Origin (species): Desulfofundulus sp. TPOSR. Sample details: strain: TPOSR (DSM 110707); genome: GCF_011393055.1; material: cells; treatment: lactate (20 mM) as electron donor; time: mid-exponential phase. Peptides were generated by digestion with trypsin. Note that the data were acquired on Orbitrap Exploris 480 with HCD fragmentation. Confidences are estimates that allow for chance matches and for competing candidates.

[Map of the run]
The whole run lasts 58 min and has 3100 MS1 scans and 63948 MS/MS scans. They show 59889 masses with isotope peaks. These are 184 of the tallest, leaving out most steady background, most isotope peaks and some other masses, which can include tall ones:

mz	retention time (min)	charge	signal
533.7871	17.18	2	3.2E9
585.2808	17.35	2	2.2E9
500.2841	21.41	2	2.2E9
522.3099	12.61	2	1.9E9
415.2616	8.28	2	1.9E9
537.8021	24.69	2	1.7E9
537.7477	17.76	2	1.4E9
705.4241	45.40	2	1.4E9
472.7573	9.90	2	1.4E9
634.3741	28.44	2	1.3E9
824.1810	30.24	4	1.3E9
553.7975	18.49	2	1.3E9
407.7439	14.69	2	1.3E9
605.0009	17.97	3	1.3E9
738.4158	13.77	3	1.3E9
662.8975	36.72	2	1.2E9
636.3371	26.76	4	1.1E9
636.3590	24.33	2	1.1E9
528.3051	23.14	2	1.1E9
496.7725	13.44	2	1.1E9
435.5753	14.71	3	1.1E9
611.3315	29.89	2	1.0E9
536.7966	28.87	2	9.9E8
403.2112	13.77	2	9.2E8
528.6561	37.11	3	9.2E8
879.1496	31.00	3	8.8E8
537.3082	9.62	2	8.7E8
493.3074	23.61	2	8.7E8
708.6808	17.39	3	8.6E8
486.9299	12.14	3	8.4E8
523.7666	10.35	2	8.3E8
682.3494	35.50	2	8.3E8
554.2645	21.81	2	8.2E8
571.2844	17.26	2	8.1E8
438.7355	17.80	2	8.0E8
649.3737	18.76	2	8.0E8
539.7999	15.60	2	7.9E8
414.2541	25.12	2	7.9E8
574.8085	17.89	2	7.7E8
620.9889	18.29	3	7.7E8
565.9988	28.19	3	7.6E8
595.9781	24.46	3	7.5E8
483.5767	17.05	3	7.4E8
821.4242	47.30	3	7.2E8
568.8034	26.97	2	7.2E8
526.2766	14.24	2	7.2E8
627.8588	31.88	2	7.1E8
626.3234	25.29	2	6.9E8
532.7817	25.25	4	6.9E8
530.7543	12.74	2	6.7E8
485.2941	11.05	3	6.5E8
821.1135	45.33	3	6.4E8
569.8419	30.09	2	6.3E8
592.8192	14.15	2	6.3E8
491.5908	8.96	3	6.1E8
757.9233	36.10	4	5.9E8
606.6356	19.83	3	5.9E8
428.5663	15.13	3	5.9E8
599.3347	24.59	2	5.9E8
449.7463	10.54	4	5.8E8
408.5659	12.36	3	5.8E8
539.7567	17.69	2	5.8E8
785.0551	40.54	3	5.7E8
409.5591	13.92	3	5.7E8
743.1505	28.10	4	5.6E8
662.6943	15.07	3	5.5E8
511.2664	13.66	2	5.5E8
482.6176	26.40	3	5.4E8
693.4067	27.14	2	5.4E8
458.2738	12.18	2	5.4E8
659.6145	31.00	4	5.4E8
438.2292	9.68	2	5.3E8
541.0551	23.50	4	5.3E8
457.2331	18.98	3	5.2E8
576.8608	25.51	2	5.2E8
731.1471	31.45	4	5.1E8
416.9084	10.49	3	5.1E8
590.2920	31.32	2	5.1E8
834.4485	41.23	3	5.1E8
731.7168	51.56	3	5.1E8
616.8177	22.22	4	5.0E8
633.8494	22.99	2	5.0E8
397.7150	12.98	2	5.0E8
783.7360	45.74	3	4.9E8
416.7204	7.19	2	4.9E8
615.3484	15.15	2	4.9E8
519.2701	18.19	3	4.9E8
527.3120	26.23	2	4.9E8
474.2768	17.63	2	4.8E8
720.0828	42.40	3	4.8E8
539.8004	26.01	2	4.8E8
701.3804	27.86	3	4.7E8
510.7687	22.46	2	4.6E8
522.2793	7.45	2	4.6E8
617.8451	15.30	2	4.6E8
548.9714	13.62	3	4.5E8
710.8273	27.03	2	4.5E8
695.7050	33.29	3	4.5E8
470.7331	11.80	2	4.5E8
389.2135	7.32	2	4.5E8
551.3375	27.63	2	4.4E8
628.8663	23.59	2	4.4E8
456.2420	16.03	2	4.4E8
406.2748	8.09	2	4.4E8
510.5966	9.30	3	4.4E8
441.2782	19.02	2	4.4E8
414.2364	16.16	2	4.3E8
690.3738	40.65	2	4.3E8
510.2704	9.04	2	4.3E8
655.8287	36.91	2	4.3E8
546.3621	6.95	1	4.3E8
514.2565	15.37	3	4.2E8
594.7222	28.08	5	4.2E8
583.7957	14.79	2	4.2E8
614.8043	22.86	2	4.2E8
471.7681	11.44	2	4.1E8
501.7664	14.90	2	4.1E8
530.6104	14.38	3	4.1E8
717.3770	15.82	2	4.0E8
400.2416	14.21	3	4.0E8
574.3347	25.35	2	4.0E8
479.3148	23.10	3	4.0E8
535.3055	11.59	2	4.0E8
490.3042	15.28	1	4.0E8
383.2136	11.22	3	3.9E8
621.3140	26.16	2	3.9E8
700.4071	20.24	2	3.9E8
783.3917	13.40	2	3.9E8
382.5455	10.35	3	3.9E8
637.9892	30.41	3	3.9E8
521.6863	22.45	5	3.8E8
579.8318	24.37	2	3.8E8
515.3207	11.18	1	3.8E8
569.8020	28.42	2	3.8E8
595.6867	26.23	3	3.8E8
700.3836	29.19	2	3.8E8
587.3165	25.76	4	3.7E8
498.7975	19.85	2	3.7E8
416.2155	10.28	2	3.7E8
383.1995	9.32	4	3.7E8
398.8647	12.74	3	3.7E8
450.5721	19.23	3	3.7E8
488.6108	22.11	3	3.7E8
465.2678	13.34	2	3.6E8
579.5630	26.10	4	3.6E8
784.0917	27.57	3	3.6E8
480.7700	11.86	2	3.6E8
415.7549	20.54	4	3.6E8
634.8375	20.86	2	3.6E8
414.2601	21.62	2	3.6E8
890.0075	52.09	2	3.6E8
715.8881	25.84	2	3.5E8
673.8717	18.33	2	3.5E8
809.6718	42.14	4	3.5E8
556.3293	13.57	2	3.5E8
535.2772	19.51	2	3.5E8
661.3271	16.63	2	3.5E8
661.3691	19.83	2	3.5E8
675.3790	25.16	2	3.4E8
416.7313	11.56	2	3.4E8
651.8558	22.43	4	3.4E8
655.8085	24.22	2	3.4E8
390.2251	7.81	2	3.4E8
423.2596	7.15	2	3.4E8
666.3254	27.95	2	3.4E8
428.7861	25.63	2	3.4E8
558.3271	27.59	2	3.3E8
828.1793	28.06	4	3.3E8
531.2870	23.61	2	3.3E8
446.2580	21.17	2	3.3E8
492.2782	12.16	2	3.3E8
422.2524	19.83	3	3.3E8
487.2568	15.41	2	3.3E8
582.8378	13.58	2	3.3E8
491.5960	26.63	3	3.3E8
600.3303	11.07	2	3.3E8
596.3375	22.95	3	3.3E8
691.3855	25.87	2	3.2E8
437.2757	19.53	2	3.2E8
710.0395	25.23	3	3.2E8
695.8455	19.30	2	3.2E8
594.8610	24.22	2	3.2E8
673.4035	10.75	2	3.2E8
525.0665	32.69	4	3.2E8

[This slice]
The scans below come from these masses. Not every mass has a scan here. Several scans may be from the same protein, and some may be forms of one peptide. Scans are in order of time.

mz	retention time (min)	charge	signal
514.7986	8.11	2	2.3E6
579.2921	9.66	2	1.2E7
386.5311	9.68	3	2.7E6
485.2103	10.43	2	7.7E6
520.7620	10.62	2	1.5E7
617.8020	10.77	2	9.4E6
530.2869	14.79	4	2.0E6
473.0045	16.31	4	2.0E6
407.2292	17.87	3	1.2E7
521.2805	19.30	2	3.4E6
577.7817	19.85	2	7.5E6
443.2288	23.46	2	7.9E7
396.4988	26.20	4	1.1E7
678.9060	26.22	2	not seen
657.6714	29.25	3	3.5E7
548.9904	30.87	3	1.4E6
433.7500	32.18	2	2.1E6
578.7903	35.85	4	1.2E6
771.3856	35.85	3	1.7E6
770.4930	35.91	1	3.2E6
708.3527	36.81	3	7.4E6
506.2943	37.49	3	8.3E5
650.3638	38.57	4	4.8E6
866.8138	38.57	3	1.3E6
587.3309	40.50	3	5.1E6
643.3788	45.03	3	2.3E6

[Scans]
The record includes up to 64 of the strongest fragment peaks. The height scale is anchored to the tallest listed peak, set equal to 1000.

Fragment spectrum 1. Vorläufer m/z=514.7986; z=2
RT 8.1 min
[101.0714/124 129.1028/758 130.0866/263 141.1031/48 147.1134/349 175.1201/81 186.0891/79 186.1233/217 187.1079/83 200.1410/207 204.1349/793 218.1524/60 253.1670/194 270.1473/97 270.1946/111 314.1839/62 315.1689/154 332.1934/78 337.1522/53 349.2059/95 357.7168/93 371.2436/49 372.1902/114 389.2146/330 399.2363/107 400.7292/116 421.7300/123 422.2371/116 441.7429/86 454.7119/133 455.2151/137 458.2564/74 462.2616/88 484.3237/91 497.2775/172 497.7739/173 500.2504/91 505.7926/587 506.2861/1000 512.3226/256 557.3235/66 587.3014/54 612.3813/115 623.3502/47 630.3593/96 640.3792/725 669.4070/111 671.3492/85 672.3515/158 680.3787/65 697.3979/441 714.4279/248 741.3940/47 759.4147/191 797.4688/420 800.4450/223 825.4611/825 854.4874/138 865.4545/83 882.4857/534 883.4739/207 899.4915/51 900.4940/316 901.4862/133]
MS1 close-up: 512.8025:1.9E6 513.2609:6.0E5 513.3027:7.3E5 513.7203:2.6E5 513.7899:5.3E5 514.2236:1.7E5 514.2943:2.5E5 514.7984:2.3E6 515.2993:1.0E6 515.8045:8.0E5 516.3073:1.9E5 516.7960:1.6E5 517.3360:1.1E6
Assignment: IRELQGQGK (99%)
What each peak is:
m/z 147.1134: y1
m/z 204.1349: y2
m/z 332.1934: y3
m/z 389.2146: y4
m/z 630.3593: y6
m/z 759.4147: y7
m/z 458.2564: y8++
m/z 270.1946: b2
m/z 399.2363: b3
m/z 512.3226: b4
m/z 640.3792: b5
m/z 697.3979: b6
m/z 349.2059: b6++
m/z 825.4611: b7
m/z 882.4857: b8
m/z 441.7429: b8++
m/z 129.1028: y1-H2O
m/z 130.0866: y1-NH3
m/z 186.1233: y2-H2O
m/z 187.1079: y2-NH3
m/z 314.1839: y3-H2O
m/z 315.1689: y3-NH3
m/z 372.1902: y4-NH3
m/z 500.2504: y5-NH3
m/z 741.3940: y7-H2O
m/z 253.1670: b2-NH3
m/z 623.3502: b5-NH3
m/z 680.3787: b6-NH3
m/z 865.4545: b8-NH3
m/z 371.2436: a3
m/z 484.3237: a4
m/z 612.3813: a5
m/z 669.4070: a6
m/z 797.4688: a7
m/z 854.4874: a8
m/z 505.7926: precursor-H2O++
m/z 506.2861: precursor-NH3++
m/z 186.0891: internal-QG
m/z 101.0714: immonium Q

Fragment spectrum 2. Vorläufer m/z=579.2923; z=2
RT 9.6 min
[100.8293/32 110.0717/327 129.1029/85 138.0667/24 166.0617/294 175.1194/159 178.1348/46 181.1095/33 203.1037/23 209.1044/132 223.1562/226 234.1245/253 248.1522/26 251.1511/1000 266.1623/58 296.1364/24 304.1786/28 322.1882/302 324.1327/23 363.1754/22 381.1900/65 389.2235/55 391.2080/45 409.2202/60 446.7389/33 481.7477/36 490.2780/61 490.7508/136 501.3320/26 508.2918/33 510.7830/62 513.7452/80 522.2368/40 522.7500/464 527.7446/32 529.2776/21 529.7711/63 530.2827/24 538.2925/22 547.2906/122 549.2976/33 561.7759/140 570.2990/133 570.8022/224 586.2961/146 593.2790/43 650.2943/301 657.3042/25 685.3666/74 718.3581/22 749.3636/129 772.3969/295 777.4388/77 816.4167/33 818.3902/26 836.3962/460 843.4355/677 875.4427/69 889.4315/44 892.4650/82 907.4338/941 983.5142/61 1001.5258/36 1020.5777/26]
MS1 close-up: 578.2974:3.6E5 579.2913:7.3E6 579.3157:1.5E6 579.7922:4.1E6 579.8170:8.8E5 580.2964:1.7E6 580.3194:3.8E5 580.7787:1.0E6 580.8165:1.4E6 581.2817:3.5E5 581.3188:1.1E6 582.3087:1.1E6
Assignment: LHASVGAAM[+15.9949]ER (99%)
What each peak is:
m/z 175.1194: y1
m/z 522.2368: y4
m/z 593.2790: y5
m/z 650.2943: y6
m/z 749.3636: y7
m/z 836.3962: y8
m/z 907.4338: y9
m/z 522.7500: y10++
m/z 251.1511: b2
m/z 322.1882: b3
m/z 409.2202: b4
m/z 508.2918: b5
m/z 529.2776: y5-CH4SO
m/z 586.2961: y6-CH4SO
m/z 685.3666: y7-CH4SO
m/z 772.3969: y8-CH4SO
m/z 818.3902: y8-H2O
m/z 843.4355: y9-CH4SO
m/z 490.7508: y10-CH4SO++
m/z 513.7452: y10-H2O++
m/z 304.1786: b3-H2O
m/z 391.2080: b4-H2O
m/z 490.2780: b5-H2O
m/z 223.1562: a2
m/z 547.2906: precursor-CH4SO++
m/z 181.1095: internal-HA-CO
m/z 209.1044: internal-HA
m/z 296.1364: internal-HAS
m/z 110.0717: immonium H

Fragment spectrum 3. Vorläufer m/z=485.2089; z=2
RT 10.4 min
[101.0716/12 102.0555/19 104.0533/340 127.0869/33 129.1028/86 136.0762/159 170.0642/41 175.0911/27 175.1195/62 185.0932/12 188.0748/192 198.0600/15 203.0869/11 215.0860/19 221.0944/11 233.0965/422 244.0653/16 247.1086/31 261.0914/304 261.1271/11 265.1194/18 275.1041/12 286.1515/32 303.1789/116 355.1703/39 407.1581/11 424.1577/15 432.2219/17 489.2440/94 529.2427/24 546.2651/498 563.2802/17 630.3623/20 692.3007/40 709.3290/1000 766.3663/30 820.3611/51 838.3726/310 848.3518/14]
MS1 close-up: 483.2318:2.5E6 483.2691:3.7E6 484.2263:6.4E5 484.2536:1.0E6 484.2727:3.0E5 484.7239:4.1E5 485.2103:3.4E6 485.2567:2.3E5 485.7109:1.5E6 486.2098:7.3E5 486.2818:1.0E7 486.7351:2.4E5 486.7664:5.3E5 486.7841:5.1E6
Assignment: MEYGGEQR (99%)
What each peak is:
m/z 175.1195: y1
m/z 303.1789: y2
m/z 432.2219: y3
m/z 489.2440: y4
m/z 546.2651: y5
m/z 709.3290: y6
m/z 355.1703: y6++
m/z 838.3726: y7
m/z 261.0914: b2
m/z 424.1577: b3
m/z 286.1515: y2-NH3
m/z 529.2427: y5-NH3
m/z 692.3007: y6-NH3
m/z 820.3611: y7-H2O
m/z 233.0965: a2
m/z 221.0944: internal-YG
m/z 407.1581: internal-EYGG
m/z 101.0716: immonium Q
m/z 102.0555: immonium E
m/z 104.0533: immonium M
m/z 136.0762: immonium Y

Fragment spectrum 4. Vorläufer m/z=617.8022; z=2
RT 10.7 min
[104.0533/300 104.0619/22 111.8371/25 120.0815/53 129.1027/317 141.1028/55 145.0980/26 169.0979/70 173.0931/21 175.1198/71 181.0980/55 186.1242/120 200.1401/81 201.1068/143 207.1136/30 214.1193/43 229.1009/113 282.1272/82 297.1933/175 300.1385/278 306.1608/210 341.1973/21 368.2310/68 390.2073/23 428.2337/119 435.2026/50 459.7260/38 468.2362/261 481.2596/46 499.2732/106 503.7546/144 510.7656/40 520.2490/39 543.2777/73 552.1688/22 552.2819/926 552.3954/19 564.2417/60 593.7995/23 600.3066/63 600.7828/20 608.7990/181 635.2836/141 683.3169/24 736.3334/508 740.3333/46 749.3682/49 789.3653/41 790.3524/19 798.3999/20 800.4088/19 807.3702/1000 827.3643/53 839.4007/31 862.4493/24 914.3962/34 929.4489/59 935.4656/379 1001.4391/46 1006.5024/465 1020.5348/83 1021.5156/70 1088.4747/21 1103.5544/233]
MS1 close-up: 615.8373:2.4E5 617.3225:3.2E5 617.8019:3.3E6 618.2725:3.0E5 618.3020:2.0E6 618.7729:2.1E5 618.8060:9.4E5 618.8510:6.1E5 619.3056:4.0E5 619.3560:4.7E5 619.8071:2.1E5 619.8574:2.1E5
Assignment: no confident match

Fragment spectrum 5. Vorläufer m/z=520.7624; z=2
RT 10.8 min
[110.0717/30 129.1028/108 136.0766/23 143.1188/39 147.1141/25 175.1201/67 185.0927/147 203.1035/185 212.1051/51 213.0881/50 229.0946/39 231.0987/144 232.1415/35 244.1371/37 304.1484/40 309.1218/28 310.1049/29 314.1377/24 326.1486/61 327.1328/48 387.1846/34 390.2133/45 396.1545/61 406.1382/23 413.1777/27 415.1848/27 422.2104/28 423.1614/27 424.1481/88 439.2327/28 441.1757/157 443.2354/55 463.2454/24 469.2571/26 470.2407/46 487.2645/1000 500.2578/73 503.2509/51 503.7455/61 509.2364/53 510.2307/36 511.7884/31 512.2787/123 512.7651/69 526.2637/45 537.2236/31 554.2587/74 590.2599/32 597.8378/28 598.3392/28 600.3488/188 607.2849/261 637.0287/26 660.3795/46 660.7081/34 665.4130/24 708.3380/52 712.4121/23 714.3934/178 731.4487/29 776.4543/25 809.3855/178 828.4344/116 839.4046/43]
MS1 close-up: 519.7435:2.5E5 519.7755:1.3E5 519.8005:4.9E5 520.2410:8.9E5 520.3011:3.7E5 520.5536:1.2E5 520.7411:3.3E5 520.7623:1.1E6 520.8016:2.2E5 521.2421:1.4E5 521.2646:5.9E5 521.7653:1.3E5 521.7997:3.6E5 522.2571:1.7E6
Assignment: DPNNIPTNR (99%)
What each peak is:
m/z 175.1201: y1
m/z 390.2133: y3
m/z 487.2645: y4
m/z 244.1371: y4++
m/z 600.3488: y5
m/z 714.3934: y6
m/z 828.4344: y7
m/z 463.2454: y8++
m/z 213.0881: b2
m/z 327.1328: b3
m/z 441.1757: b4
m/z 554.2587: b5
m/z 469.2571: y4-H2O
m/z 470.2407: y4-NH3
m/z 309.1218: b3-H2O
m/z 310.1049: b3-NH3
m/z 423.1614: b4-H2O
m/z 424.1481: b4-NH3
m/z 185.0927: a2
m/z 413.1777: a4
m/z 526.2637: a5
m/z 212.1051: internal-PN
m/z 229.0946: internal-NN
m/z 326.1486: internal-PNN
m/z 439.2327: internal-PNNI

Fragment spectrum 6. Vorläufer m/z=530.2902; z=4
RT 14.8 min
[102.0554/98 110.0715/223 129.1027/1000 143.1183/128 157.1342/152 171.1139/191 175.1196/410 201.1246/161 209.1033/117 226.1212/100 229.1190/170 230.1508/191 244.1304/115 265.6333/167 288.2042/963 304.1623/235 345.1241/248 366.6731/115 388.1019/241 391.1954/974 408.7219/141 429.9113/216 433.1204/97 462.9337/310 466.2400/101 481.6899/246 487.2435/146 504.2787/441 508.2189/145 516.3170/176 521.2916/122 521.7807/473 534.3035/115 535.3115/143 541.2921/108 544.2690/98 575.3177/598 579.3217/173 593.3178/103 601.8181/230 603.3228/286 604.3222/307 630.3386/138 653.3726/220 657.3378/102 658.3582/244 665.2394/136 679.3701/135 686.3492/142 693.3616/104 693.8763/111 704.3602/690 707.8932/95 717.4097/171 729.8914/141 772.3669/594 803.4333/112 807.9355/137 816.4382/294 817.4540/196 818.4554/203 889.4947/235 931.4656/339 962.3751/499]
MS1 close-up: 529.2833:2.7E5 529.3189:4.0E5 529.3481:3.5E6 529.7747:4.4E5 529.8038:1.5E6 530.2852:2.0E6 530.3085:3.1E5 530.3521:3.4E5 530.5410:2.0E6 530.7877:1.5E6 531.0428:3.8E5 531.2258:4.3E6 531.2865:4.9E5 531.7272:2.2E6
Assignment: TKHALEEHKQIVEAISER (98%)
What each peak is:
m/z 175.1196: y1
m/z 304.1623: y2
m/z 391.1954: y3
m/z 504.2787: y4
m/z 575.3177: y5
m/z 704.3602: y6
m/z 803.4333: y7
m/z 630.3386: y16+++
m/z 230.1508: b2
m/z 601.8181: b10++
m/z 658.3582: b11++
m/z 707.8932: b12++
m/z 807.9355: b14++
m/z 244.1304: y4-NH3++
m/z 686.3492: y6-H2O
m/z 534.3035: b5-NH3
m/z 102.0554: immonium E
m/z 110.0715: immonium H

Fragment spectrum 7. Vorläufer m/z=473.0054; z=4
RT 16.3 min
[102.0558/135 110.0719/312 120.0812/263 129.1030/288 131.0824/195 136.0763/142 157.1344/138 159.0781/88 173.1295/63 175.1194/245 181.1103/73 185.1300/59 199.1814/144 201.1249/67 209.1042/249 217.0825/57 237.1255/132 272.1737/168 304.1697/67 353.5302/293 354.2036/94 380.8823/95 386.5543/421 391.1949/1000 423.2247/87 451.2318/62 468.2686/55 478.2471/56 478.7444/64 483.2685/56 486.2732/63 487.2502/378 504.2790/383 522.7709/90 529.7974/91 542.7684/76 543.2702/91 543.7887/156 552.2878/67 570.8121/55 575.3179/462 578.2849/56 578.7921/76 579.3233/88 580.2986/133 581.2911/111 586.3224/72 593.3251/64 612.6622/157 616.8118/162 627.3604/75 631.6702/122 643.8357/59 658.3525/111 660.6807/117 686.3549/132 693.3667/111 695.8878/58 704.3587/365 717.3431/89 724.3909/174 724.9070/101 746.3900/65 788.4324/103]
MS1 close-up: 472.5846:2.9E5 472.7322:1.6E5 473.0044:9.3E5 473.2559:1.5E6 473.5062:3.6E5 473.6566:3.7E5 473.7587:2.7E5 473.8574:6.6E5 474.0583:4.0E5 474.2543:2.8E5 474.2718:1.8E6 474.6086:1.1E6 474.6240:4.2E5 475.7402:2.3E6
Relative to scan 6, the neutral mass is about 229.14 Da lighter. Shared peaks include scan 6's y1, y3, y4, y5 and y6. Moved by the same mass, divided by the ion's charge: scan 6's b10++ to 487.2502 (b8++ here), b11++ to 543.7887 (b9++ here), b12++ to 593.3251 (b10++ here), b14++ to 693.3667 (b12++ here).
Assignment: HALEEHKQIVEAISER (99%)
What each peak is:
m/z 175.1194: y1
m/z 391.1949: y3
m/z 504.2790: y4
m/z 575.3179: y5
m/z 704.3587: y6
m/z 209.1042: b2
m/z 451.2318: b4
m/z 717.3431: b6
m/z 423.2247: b7++
m/z 487.2502: b8++
m/z 543.7887: b9++
m/z 593.3251: b10++
m/z 693.3667: b12++
m/z 486.2732: y4-H2O
m/z 686.3549: y6-H2O
m/z 478.2471: b8-H2O++
m/z 181.1103: a2
m/z 157.1344: internal-AL-CO
m/z 173.1295: internal-IS-CO
m/z 185.1300: internal-AL
m/z 201.1249: internal-IS
m/z 217.0825: internal-SE
m/z 102.0558: immonium E
m/z 110.0719: immonium H
m/z 478.7444: b8-H2O++ 13C

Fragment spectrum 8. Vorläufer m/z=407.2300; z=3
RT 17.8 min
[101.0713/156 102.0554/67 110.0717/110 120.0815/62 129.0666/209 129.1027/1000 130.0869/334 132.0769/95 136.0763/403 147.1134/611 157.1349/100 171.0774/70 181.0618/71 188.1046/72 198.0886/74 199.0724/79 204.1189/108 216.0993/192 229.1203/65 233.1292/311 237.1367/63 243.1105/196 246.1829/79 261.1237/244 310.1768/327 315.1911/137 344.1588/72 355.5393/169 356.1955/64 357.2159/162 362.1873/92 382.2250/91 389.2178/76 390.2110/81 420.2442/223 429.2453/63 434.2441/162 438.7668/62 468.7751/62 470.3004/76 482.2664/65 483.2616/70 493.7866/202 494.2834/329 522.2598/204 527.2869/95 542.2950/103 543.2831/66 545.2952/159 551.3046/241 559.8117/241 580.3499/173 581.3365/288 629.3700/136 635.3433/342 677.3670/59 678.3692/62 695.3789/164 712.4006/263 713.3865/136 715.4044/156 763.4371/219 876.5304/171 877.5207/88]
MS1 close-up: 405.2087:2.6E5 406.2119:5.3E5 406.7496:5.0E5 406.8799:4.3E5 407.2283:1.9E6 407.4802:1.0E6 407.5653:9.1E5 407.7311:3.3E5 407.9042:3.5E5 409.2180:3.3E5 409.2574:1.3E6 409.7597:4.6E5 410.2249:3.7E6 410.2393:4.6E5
Assignment: TNQLKLDPYK (99%)
What each peak is:
m/z 147.1134: y1
m/z 310.1768: y2
m/z 204.1189: y3++
m/z 522.2598: y4
m/z 635.3433: y5
m/z 763.4371: y6
m/z 382.2250: y6++
m/z 876.5304: y7
m/z 438.7668: y7++
m/z 559.8117: y9++
m/z 216.0993: b2
m/z 344.1588: b3
m/z 129.1027: y1-H2O
m/z 130.0869: y1-NH3
m/z 389.2178: y3-H2O
m/z 390.2110: y3-NH3
m/z 493.7866: y8-H2O++
m/z 494.2834: y8-NH3++
m/z 551.3046: y9-NH3++
m/z 198.0886: b2-H2O
m/z 199.0724: b2-NH3
m/z 188.1046: a2
m/z 229.1203: internal-LD
m/z 233.1292: internal-PY-CO
m/z 243.1105: internal-NQ
m/z 261.1237: internal-PY
m/z 356.1955: internal-NQL
m/z 357.2159: internal-KLD
m/z 470.3004: internal-LKLD
m/z 101.0713: immonium Q
m/z 136.0763: immonium Y

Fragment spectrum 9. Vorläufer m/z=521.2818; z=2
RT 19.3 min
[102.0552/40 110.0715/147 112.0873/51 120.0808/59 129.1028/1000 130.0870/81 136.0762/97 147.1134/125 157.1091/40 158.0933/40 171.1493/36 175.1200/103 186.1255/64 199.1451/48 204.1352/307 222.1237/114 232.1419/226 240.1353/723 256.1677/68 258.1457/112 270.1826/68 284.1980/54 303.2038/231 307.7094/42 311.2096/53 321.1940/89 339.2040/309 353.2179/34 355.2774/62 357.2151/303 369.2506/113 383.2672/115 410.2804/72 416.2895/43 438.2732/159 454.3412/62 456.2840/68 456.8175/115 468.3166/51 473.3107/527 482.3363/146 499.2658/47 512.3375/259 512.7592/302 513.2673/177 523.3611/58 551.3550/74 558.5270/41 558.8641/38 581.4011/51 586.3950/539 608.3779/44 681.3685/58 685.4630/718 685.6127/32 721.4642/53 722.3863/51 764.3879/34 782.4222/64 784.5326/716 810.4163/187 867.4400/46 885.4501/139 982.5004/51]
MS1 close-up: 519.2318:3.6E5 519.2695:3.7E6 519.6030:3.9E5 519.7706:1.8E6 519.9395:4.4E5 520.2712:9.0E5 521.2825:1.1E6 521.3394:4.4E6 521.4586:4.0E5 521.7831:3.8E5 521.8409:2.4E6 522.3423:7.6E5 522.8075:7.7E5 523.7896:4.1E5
Assignment: RYFTLEGR (90%)
What each peak is:
m/z 175.1200: y1
m/z 232.1419: y2
m/z 722.3863: y6
m/z 885.4501: y7
m/z 681.3685: b5
m/z 810.4163: b6
m/z 867.4400: b7
m/z 157.1091: y1-H2O
m/z 158.0933: y1-NH3
m/z 782.4222: a6
m/z 102.0552: immonium E
m/z 112.0873: immonium R-NH3
m/z 120.0808: immonium F
m/z 136.0762: immonium Y
Further peaks fit a co-eluting peptide: EKVVIGLVGK (2+, m/z 521.34): y1 147.1134, y2 204.1352, b2 258.1457, y3 303.2038, b3 357.2151, y4 416.2895, b4 456.2840, y5 473.3107, y6 586.3950, y7 685.4630, y8 784.5326

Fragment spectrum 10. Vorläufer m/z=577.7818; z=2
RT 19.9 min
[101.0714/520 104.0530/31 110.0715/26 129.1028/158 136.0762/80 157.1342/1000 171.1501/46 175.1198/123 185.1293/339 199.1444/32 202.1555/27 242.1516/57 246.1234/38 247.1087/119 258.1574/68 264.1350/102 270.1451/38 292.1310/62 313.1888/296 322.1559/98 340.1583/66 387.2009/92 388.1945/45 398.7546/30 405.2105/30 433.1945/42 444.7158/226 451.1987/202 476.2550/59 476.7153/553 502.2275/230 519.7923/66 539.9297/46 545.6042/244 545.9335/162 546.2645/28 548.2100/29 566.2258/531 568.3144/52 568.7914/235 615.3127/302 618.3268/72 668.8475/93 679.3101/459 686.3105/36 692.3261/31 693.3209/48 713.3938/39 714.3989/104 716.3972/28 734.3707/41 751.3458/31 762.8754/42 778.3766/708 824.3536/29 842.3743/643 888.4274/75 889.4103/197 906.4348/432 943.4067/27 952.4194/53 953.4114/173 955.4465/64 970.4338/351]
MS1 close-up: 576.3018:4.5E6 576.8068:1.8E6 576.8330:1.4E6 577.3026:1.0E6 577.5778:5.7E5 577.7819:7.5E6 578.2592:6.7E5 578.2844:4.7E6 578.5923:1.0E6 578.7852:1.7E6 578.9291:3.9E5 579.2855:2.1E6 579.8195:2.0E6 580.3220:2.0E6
Assignment: AIQYLDEM[+15.9949]R (99%)
What each peak is:
m/z 175.1198: y1
m/z 322.1559: y2
m/z 451.1987: y3
m/z 566.2258: y4
m/z 679.3101: y5
m/z 340.1583: y5++
m/z 842.3743: y6
m/z 970.4338: y7
m/z 185.1293: b2
m/z 313.1888: b3
m/z 476.2550: b4
m/z 258.1574: y2-CH4SO
m/z 387.2009: y3-CH4SO
m/z 502.2275: y4-CH4SO
m/z 548.2100: y4-H2O
m/z 615.3127: y5-CH4SO
m/z 778.3766: y6-CH4SO
m/z 906.4348: y7-CH4SO
m/z 952.4194: y7-H2O
m/z 953.4114: y7-NH3
m/z 476.7153: y7-H2O++
m/z 157.1342: a2
m/z 242.1516: internal-IQ
m/z 264.1350: internal-QY-CO
m/z 292.1310: internal-QY
m/z 101.0714: immonium Q
m/z 104.0530: immonium M
m/z 136.0762: immonium Y

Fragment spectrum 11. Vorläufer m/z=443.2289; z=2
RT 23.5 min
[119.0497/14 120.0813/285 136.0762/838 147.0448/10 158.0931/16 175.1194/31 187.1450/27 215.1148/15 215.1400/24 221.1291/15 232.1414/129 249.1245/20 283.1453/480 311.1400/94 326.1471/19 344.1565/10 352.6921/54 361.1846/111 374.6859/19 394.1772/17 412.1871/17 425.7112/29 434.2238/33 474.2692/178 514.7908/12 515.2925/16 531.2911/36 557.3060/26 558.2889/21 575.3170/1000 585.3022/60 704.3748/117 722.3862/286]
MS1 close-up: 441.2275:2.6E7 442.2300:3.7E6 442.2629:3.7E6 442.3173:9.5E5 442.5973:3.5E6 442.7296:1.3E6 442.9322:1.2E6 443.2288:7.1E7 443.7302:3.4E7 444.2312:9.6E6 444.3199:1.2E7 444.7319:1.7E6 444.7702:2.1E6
Against scan 9, the neutral mass is about 156.11 Da lighter. The peaks in common include that scan's y1, y2 and y6.
Assignment: YFTLEGR (99%)
What each peak is:
m/z 175.1194: y1
m/z 232.1414: y2
m/z 361.1846: y3
m/z 474.2692: y4
m/z 575.3170: y5
m/z 722.3862: y6
m/z 311.1400: b2
m/z 412.1871: b3
m/z 158.0931: y1-NH3
m/z 215.1148: y2-NH3
m/z 344.1565: y3-NH3
m/z 557.3060: y5-H2O
m/z 558.2889: y5-NH3
m/z 704.3748: y6-H2O
m/z 352.6921: y6-H2O++
m/z 394.1772: b3-H2O
m/z 283.1453: a2
m/z 434.2238: precursor-H2O++
m/z 187.1450: internal-TL-CO
m/z 215.1400: internal-TL
m/z 221.1291: internal-FT-CO
m/z 249.1245: internal-FT
m/z 120.0813: immonium F
m/z 136.0762: immonium Y

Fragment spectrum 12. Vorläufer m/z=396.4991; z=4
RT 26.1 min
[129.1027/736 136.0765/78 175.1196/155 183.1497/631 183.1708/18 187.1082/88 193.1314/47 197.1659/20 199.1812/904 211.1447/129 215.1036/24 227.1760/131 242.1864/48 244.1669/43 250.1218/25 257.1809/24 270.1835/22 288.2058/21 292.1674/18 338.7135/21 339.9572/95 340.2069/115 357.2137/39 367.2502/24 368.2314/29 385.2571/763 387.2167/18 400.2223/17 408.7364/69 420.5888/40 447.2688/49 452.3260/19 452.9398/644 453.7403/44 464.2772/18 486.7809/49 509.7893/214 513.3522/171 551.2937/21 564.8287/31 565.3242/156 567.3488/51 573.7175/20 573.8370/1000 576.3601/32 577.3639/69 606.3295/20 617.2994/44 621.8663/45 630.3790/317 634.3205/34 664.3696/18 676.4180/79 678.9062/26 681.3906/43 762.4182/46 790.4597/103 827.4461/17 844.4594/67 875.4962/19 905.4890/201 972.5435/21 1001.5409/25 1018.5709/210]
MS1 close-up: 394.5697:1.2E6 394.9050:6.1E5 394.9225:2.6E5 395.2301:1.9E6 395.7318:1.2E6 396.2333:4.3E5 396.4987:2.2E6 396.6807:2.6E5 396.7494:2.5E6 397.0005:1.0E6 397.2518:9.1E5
Assignment: LIPIKLDNYKPLR (99%)
What each peak is:
m/z 175.1196: y1
m/z 288.2058: y2
m/z 385.2571: y3
m/z 193.1314: y3++
m/z 513.3522: y4
m/z 257.1809: y4++
m/z 676.4180: y5
m/z 338.7135: y5++
m/z 790.4597: y6
m/z 905.4890: y7
m/z 1018.5709: y8
m/z 509.7893: y8++
m/z 573.8370: y9++
m/z 630.3790: y10++
m/z 420.5888: y10+++
m/z 678.9062: y11++
m/z 452.9398: y11+++
m/z 339.9572: y11++++
m/z 227.1760: b2
m/z 368.2314: y3-NH3
m/z 387.2167: y6-NH3++
m/z 1001.5409: y8-NH3
m/z 564.8287: y9-H2O++
m/z 565.3242: y9-NH3++
m/z 621.8663: y10-NH3++
m/z 199.1812: a2
m/z 183.1497: internal-IP-CO
m/z 211.1447: internal-IP
m/z 242.1864: internal-IK
m/z 292.1674: internal-YK
m/z 357.2137: internal-KLD
m/z 452.3260: internal-IPIK
m/z 567.3488: internal-PIKLD
m/z 681.3906: internal-PIKLDN
m/z 136.0765: immonium Y
m/z 340.2069: y11++++ 13C

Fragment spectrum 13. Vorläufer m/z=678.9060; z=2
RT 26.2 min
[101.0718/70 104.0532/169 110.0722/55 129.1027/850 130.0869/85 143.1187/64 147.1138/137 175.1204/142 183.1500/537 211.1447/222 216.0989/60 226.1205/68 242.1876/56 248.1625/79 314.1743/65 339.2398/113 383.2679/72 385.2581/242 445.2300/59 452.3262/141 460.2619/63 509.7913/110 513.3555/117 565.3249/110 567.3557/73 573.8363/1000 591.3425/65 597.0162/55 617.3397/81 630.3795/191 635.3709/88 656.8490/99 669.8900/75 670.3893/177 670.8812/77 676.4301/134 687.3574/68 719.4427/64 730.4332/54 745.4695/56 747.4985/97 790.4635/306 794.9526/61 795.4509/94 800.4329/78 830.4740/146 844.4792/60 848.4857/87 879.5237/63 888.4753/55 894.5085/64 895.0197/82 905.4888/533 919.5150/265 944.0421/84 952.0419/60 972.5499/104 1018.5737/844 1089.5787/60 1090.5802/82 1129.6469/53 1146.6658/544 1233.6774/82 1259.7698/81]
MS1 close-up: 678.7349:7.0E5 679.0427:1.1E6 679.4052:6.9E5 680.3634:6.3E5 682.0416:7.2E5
Relative to scan 12, the neutral mass is about 226.17 Da lighter. Recurring here: scan 12's y4, y5, y6, y7, y8, y8++, y9++ and y10++.
Assignment: PIKLDNYKPLR (99%)
What each peak is:
m/z 175.1204: y1
m/z 385.2581: y3
m/z 513.3555: y4
m/z 676.4301: y5
m/z 790.4635: y6
m/z 905.4888: y7
m/z 1018.5737: y8
m/z 509.7913: y8++
m/z 1146.6658: y9
m/z 573.8363: y9++
m/z 1259.7698: y10
m/z 630.3795: y10++
m/z 211.1447: b2
m/z 339.2398: b3
m/z 452.3262: b4
m/z 567.3557: b5
m/z 972.5499: b8
m/z 888.4753: y7-NH3
m/z 1129.6469: y9-NH3
m/z 565.3249: y9-NH3++
m/z 183.1500: a2
m/z 669.8900: precursor-H2O++
m/z 670.3893: precursor-NH3++
m/z 242.1876: internal-IK

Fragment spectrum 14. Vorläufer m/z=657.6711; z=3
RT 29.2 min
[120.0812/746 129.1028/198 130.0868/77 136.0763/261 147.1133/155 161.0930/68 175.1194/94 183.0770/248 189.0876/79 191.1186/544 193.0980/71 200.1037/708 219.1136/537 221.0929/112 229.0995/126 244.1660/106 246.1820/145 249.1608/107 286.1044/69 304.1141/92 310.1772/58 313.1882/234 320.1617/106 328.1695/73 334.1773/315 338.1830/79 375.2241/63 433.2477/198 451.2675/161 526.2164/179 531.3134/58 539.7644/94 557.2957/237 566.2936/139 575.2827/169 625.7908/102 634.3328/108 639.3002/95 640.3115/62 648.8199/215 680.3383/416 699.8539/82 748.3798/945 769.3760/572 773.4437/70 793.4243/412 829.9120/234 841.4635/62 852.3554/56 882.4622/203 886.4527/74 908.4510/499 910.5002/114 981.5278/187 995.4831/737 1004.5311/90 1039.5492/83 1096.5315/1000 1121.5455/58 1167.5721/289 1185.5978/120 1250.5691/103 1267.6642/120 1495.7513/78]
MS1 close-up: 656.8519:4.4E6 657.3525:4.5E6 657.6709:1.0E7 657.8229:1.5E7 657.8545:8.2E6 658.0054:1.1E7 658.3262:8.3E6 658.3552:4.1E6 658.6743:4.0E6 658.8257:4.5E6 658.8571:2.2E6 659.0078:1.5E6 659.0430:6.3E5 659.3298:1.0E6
Assignment: AQLYPMVEEHELGVEVK (99%)
What each peak is:
m/z 147.1133: y1
m/z 246.1820: y2
m/z 375.2241: y3
m/z 531.3134: y5
m/z 773.4437: y7
m/z 910.5002: y8
m/z 1039.5492: y9
m/z 1267.6642: y11
m/z 634.3328: y11++
m/z 699.8539: y12++
m/z 1495.7513: y13
m/z 748.3798: y13++
m/z 829.9120: y14++
m/z 886.4527: y15++
m/z 200.1037: b2
m/z 313.1882: b3
m/z 129.1028: y1-H2O
m/z 130.0868: y1-NH3
m/z 183.0770: b2-NH3
m/z 328.1695: internal-PMV
m/z 136.0763: immonium Y
Further peaks fit a co-eluting peptide: FATSDLNDLYR (2+, m/z 657.82): y1 175.1194, b2 219.1136, b3 320.1617, y2 338.1830, y3 451.2675, y4 566.2936, y5 680.3383, y6 793.4243, y7 908.4510, y8 995.4831, y9 1096.5315, y10 1167.5721

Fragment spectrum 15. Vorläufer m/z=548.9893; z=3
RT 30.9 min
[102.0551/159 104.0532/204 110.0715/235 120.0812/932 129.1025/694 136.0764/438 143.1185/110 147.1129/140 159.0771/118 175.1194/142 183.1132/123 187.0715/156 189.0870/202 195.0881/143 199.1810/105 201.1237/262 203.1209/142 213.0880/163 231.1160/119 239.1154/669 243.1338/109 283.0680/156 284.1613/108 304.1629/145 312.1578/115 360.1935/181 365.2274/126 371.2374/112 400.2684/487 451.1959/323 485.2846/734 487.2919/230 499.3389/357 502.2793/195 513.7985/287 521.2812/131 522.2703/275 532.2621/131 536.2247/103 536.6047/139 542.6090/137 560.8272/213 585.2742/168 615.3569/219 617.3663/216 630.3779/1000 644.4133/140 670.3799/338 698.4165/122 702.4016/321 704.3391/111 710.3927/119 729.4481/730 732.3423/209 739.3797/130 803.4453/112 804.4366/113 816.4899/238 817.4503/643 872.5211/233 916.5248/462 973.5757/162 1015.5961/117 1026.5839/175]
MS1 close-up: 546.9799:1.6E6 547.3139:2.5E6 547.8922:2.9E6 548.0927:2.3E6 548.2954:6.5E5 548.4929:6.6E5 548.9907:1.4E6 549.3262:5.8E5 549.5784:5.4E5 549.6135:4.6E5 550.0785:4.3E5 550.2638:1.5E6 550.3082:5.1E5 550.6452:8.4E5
Assignment: KLELEGFVVMVPRK (99%)
What each peak is:
m/z 147.1129: y1
m/z 400.2684: y3
m/z 499.3389: y4
m/z 630.3779: y5
m/z 729.4481: y6
m/z 365.2274: y6++
m/z 702.4016: y12++
m/z 670.3799: b6
m/z 817.4503: b7
m/z 916.5248: b8
m/z 1015.5961: b9
m/z 129.1025: y1-H2O
m/z 102.0551: immonium E
m/z 104.0532: immonium M
m/z 120.0812: immonium F

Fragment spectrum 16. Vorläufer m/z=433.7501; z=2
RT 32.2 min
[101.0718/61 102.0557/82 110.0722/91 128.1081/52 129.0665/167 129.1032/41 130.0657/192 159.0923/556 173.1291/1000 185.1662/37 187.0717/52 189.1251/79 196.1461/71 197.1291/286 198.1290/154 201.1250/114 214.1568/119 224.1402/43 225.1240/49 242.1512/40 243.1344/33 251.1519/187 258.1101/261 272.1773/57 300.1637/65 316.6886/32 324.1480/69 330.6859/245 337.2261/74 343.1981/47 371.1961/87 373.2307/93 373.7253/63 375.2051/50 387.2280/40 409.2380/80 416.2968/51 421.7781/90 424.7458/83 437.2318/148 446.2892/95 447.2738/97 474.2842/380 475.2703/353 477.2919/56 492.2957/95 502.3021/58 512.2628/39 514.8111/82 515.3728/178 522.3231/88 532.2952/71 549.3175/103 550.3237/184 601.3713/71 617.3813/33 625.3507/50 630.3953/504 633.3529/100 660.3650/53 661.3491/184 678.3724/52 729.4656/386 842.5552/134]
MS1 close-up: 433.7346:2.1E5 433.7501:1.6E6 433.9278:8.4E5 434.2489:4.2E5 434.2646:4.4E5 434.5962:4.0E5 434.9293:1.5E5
Assignment: QILHWLG (95%)
What each peak is:
m/z 189.1251: y2
m/z 375.2051: y3
m/z 512.2628: y4
m/z 625.3507: y5
m/z 242.1512: b2
m/z 492.2957: b4
m/z 678.3724: b5
m/z 224.1402: b2-H2O
m/z 225.1240: b2-NH3
m/z 337.2261: b3-H2O
m/z 474.2842: b4-H2O
m/z 475.2703: b4-NH3
m/z 660.3650: b5-H2O
m/z 661.3491: b5-NH3
m/z 330.6859: b5-H2O++
m/z 387.2280: b6-H2O++
m/z 101.0718: a1
m/z 214.1568: a2
m/z 424.7458: precursor-H2O++
m/z 437.2318: internal-LHW
m/z 110.0722: immonium H
m/z 159.0923: immonium W

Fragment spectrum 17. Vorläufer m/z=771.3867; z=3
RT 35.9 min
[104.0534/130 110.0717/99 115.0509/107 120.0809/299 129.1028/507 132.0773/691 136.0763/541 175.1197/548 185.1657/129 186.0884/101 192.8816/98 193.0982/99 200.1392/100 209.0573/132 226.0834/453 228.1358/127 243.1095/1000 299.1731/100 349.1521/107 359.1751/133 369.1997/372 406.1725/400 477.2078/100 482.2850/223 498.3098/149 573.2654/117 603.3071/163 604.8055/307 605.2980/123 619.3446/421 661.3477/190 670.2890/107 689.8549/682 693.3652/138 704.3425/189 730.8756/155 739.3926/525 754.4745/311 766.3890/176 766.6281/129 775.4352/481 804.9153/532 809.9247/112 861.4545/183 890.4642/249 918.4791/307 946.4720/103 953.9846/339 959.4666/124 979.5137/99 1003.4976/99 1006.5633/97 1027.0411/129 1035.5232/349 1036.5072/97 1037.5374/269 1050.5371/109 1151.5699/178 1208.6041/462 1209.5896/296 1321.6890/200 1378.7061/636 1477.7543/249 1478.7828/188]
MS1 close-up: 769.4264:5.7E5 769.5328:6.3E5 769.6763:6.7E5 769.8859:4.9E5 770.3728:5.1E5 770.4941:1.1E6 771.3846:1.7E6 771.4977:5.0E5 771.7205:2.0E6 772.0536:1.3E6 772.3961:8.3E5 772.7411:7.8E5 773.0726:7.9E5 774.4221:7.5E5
Assignment: NQYANLMVGLGNFDGVHLGHR (99%)
What each peak is:
m/z 175.1197: y1
m/z 369.1997: y3
m/z 482.2850: y4
m/z 619.3446: y5
m/z 775.4352: y7
m/z 890.4642: y8
m/z 1037.5374: y9
m/z 1151.5699: y10
m/z 1208.6041: y11
m/z 604.8055: y11++
m/z 1321.6890: y12
m/z 661.3477: y12++
m/z 1378.7061: y13
m/z 689.8549: y13++
m/z 1477.7543: y14
m/z 739.3926: y14++
m/z 804.9153: y15++
m/z 861.4545: y16++
m/z 918.4791: y17++
m/z 953.9846: y18++
m/z 1035.5232: y19++
m/z 243.1095: b2
m/z 406.1725: b3
m/z 477.2078: b4
m/z 704.3425: b6
m/z 730.8756: y14-NH3++
m/z 226.0834: b2-NH3
m/z 186.0884: internal-AN
m/z 200.1392: internal-NL-CO
m/z 228.1358: internal-NL
m/z 299.1731: internal-ANL
m/z 349.1521: internal-YAN
m/z 359.1751: internal-NLM
m/z 104.0534: immonium M
m/z 110.0717: immonium H
m/z 120.0809: immonium F
m/z 136.0763: immonium Y

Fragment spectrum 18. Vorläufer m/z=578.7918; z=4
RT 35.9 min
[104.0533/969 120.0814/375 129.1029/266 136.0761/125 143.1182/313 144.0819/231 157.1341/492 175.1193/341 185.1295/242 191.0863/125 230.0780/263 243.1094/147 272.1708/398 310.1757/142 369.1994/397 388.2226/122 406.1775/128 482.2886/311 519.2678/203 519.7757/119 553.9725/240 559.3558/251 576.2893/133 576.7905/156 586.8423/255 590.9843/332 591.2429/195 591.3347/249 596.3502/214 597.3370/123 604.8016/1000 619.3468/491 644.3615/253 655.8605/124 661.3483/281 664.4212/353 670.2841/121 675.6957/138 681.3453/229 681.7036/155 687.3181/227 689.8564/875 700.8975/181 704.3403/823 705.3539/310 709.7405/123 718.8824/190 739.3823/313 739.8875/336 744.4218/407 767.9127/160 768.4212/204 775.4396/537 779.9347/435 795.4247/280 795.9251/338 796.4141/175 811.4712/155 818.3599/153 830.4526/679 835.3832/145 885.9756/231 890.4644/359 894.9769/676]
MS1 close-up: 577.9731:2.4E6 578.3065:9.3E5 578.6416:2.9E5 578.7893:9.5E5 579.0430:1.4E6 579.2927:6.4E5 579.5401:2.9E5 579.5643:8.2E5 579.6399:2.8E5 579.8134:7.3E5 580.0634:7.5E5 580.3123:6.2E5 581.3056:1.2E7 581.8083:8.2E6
The same neutral mass as scan 17, at another charge and at about the same time. The peaks in common include that scan's y4, y5, y7, y8, y11++, y12++, y13++ and y14++.
Assignment: NQYANLMVGLGNFDGVHLGHR (99%)
What each peak is:
m/z 175.1193: y1
m/z 369.1994: y3
m/z 482.2886: y4
m/z 619.3468: y5
m/z 310.1757: y5++
m/z 775.4396: y7
m/z 388.2226: y7++
m/z 890.4644: y8
m/z 519.2678: y9++
m/z 576.2893: y10++
m/z 604.8016: y11++
m/z 661.3483: y12++
m/z 689.8564: y13++
m/z 739.3823: y14++
m/z 243.1094: b2
m/z 406.1775: b3
m/z 591.2429: b5
m/z 704.3403: b6
m/z 835.3832: b7
m/z 681.3453: y13-NH3++
m/z 687.3181: b6-NH3
m/z 818.3599: b7-NH3
m/z 104.0533: immonium M
m/z 120.0814: immonium F
m/z 136.0761: immonium Y
m/z 576.7905: y10++ 13C
m/z 739.8875: y14++ 13C

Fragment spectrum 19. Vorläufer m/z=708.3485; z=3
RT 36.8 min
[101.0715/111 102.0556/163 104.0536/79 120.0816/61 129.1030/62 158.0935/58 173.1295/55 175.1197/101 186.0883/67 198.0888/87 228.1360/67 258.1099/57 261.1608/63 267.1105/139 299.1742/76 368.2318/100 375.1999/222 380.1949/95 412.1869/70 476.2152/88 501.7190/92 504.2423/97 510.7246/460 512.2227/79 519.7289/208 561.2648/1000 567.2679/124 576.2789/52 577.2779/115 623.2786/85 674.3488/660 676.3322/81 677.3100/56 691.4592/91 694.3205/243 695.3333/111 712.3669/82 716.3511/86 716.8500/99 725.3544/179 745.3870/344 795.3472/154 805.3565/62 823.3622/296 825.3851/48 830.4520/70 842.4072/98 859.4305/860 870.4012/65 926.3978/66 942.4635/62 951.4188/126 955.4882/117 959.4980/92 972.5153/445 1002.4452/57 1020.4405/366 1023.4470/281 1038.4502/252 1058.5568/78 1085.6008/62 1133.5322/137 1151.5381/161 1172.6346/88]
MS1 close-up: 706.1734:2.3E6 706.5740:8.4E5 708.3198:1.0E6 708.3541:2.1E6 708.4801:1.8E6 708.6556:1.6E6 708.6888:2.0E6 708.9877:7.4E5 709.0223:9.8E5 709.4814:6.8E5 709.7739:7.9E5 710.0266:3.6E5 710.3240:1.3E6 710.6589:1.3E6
Assignment: no confident match

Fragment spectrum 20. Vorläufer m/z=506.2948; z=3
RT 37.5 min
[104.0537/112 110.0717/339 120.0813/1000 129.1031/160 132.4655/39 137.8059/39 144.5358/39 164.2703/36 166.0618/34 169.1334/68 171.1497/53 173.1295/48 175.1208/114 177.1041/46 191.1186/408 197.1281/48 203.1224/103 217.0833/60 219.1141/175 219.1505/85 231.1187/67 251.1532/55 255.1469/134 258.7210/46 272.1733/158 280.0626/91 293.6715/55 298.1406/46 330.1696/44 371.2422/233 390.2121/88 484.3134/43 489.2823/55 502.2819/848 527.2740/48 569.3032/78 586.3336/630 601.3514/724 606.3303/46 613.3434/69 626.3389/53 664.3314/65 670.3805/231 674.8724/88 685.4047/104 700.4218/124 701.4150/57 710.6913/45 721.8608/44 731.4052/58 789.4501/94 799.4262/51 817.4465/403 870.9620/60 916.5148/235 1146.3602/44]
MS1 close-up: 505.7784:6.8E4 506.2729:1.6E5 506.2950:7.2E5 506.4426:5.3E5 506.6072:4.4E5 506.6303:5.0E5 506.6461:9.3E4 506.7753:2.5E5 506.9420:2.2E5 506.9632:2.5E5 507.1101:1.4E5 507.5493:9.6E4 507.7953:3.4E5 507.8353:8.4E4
Against scan 15, the neutral mass is about 128.08 Da lighter. Recurring here: scan 15's b6, b7 and b8. Shifted by that mass: that scan's y5 to 502.2819 (y4 here), y6 to 601.3514 (y5 here).
Assignment: KLELEGFVVMVPR (99%)
What each peak is:
m/z 175.1208: y1
m/z 272.1733: y2
m/z 371.2422: y3
m/z 502.2819: y4
m/z 601.3514: y5
m/z 700.4218: y6
m/z 484.3134: b4
m/z 670.3805: b6
m/z 817.4465: b7
m/z 916.5148: b8
m/z 255.1469: y2-NH3
m/z 789.4501: a7
m/z 169.1334: internal-VP-CO
m/z 197.1281: internal-VP
m/z 203.1224: internal-VM-CO
m/z 231.1187: internal-VM
m/z 104.0537: immonium M
m/z 120.0813: immonium F

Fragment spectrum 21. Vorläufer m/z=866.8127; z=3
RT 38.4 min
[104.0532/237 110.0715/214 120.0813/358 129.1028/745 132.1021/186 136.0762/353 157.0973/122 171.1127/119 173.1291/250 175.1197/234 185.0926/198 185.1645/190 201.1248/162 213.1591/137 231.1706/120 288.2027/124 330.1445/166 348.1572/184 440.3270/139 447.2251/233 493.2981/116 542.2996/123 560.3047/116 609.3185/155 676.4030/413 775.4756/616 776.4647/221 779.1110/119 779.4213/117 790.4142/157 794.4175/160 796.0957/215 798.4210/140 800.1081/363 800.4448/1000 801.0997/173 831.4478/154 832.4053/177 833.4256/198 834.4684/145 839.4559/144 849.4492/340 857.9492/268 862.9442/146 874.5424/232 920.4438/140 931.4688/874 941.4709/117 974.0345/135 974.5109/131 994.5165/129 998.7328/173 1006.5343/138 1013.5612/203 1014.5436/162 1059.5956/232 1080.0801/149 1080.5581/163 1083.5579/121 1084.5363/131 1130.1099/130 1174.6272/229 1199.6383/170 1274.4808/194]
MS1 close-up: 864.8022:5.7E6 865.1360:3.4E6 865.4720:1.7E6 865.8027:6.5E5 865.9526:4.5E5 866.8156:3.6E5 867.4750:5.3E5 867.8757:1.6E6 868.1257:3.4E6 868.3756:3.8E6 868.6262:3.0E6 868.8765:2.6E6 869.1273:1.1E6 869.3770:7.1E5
Assignment: YGFEVHVVPPVTVDGQVVSSTLIR (90%)
What each peak is:
m/z 175.1197: y1
m/z 288.2027: y2
m/z 676.4030: y6
m/z 775.4756: y7
m/z 874.5424: y8
m/z 1059.5956: y10
m/z 1174.6272: y11
m/z 834.4684: y16++
m/z 832.4053: b7
m/z 931.4688: b8
m/z 862.9442: b16++
m/z 110.0715: immonium H
m/z 120.0813: immonium F
m/z 136.0762: immonium Y

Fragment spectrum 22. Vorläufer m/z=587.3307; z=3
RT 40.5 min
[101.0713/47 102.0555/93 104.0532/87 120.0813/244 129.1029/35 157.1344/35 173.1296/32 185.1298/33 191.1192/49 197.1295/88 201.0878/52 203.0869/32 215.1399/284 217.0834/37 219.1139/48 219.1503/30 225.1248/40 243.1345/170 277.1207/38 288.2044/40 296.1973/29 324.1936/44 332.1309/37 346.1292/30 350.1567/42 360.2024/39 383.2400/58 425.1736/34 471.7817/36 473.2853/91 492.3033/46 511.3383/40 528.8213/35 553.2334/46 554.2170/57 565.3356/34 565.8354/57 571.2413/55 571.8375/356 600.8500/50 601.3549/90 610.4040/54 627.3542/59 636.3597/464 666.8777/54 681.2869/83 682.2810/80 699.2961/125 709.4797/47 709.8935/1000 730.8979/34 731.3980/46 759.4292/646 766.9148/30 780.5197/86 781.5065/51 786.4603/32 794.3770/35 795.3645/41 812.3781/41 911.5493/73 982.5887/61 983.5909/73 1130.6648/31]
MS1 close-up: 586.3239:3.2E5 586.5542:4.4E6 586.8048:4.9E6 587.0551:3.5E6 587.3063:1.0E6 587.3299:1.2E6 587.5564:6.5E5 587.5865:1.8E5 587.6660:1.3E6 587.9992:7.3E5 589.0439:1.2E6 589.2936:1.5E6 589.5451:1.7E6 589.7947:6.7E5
Assignment: ELVFESLREAIIQGR (99%)
What each peak is:
m/z 360.2024: y3
m/z 473.2853: y4
m/z 471.7817: y8++
m/z 571.8375: y10++
m/z 636.3597: y11++
m/z 709.8935: y12++
m/z 759.4292: y13++
m/z 243.1345: b2
m/z 627.3542: y11-H2O++
m/z 225.1248: b2-H2O
m/z 324.1936: b3-H2O
m/z 102.0555: a1
m/z 215.1399: a2
m/z 157.1344: internal-AI-CO
m/z 185.1298: internal-AI
m/z 201.0878: internal-EA
m/z 217.0834: internal-ES
m/z 277.1207: internal-FE
m/z 101.0713: immonium Q
m/z 120.0813: immonium F
Further peaks fit a co-eluting peptide: QPSEEQLAEMAFAMAVVKHVK (4+, m/z 586.55): y3 383.2400, y4 511.3383, b5 571.2413, y5 610.4040, b6 699.2961, y6 709.4797, b7 812.3781, y8 911.5493, y9 982.5887

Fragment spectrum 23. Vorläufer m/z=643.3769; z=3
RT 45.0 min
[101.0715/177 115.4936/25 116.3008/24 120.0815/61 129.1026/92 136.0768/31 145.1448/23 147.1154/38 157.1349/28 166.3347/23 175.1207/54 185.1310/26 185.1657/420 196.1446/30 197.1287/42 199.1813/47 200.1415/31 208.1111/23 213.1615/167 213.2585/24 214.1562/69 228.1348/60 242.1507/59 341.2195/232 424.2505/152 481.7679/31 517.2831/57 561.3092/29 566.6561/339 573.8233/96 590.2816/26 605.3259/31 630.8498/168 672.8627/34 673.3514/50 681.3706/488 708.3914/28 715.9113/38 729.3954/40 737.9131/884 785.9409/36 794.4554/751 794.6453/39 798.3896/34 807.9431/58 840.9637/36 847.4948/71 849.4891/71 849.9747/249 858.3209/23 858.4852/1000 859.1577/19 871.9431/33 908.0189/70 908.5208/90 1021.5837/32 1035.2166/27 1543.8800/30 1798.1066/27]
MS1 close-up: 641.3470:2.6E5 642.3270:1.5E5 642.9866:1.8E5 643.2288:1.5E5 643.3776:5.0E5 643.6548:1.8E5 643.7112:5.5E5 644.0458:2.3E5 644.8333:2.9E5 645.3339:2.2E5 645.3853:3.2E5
Assignment: LVQIITNLADQIQRFR (99%)
What each peak is:
m/z 175.1207: y1
m/z 847.4948: y6
m/z 424.2505: y6++
m/z 481.7679: y7++
m/z 517.2831: y8++
m/z 573.8233: y9++
m/z 630.8498: y10++
m/z 681.3706: y11++
m/z 737.9131: y12++
m/z 794.4554: y13++
m/z 858.4852: y14++
m/z 908.0189: y15++
m/z 213.1615: b2
m/z 341.2195: b3
m/z 672.8627: y11-NH3++
m/z 729.3954: y12-NH3++
m/z 785.9409: y13-NH3++
m/z 849.9747: y14-NH3++
m/z 185.1657: a2
m/z 157.1349: internal-LA-CO
m/z 185.1310: internal-LA
m/z 200.1415: internal-VQ-CO
m/z 214.1562: internal-QI-CO
m/z 228.1348: internal-VQ
m/z 242.1507: internal-QI
m/z 101.0715: immonium Q
m/z 120.0815: immonium F
m/z 908.5208: y15++ 13C

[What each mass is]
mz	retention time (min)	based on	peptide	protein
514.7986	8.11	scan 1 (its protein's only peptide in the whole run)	IRELQGQGK	ABC-2 type transport system ATP-binding protein/teichoic acid transport system ATP-binding protein (A0A1M6FUA4) (rests on one peptide)
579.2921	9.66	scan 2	LHASVGAAM[+15.9949]ER	Fe-S oxidoreductase (A0A1M6DAP5)
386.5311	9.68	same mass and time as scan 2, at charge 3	LHASVGAAM[+15.9949]ER	Fe-S oxidoreductase (A0A1M6DAP5)
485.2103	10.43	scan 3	MEYGGEQR	Riboflavin biosynthesis protein (A0A1M6B508)
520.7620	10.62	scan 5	DPNNIPTNR	Fe-S oxidoreductase (A0A1M6DAP5)
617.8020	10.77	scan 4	unlabelled	-
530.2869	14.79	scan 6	TKHALEEHKQIVEAISER	DNA-binding transcriptional regulator, GntR family (A0A1M6CUF7)
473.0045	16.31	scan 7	HALEEHKQIVEAISER	DNA-binding transcriptional regulator, GntR family (A0A1M6CUF7)
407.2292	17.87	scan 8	TNQLKLDPYK	Fe-S oxidoreductase (A0A1M6DAP5)
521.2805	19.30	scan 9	RYFTLEGR	Fe-S oxidoreductase (A0A1M6DAP5)
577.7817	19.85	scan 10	AIQYLDEM[+15.9949]R	Fe-S oxidoreductase (A0A1M6DAP5)
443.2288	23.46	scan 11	YFTLEGR	Fe-S oxidoreductase (A0A1M6DAP5)
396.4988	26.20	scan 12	LIPIKLDNYKPLR	DNA-binding transcriptional regulator, GntR family (A0A1M6CUF7)
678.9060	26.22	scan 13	PIKLDNYKPLR	DNA-binding transcriptional regulator, GntR family (A0A1M6CUF7)
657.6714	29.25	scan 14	AQLYPMVEEHELGVEVK	Fe-S oxidoreductase (A0A1M6DAP5)
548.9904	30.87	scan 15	KLELEGFVVMVPRK	DNA-binding transcriptional regulator, GntR family (A0A1M6CUF7)
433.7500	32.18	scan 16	QILHWLG	Fe-S oxidoreductase (A0A1M6DAP5)
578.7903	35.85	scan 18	NQYANLMVGLGNFDGVHLGHR	Riboflavin biosynthesis protein (A0A1M6B508)
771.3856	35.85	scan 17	NQYANLMVGLGNFDGVHLGHR	Riboflavin biosynthesis protein (A0A1M6B508)
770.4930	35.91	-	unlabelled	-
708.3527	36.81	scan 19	unlabelled	-
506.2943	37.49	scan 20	KLELEGFVVMVPR	DNA-binding transcriptional regulator, GntR family (A0A1M6CUF7)
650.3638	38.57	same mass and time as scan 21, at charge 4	YGFEVHVVPPVTVDGQVVSSTLIR	Riboflavin biosynthesis protein (A0A1M6B508)
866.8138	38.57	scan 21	YGFEVHVVPPVTVDGQVVSSTLIR	Riboflavin biosynthesis protein (A0A1M6B508)
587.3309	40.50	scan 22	ELVFESLREAIIQGR	DNA-binding transcriptional regulator, GntR family (A0A1M6CUF7)
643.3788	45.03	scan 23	LVQIITNLADQIQRFR	DNA-binding transcriptional regulator, GntR family (A0A1M6CUF7)

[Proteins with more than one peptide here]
- Scans 2, 5, 8, 9, 10, 11, 14 and 16: 8 peptides of Fe-S oxidoreductase (SAMN02745219_00879, A0A1M6DAP5, Desulfofundulus thermosubterraneus). These scans cover residues 35-43, 74-82, 92-99, 150-156, 161-171, 325-334 and 431-447 of its 460 residues.
- Scans 3, 17, 18 and 21: 3 peptides of Riboflavin biosynthesis protein (SAMN02745219_00311, A0A1M6B508, Desulfofundulus thermosubterraneus). These scans cover residues 12-32, 146-169 and 306-313 of its 318 residues.
- Scans 6, 7, 12, 13, 15, 20, 22 and 23: 8 peptides of DNA-binding transcriptional regulator, GntR family (SAMN02745219_00758, A0A1M6CUF7, Desulfofundulus thermosubterraneus). These scans cover residues 6-33, 62-75, 155-170 and 180-197 of its 226 residues.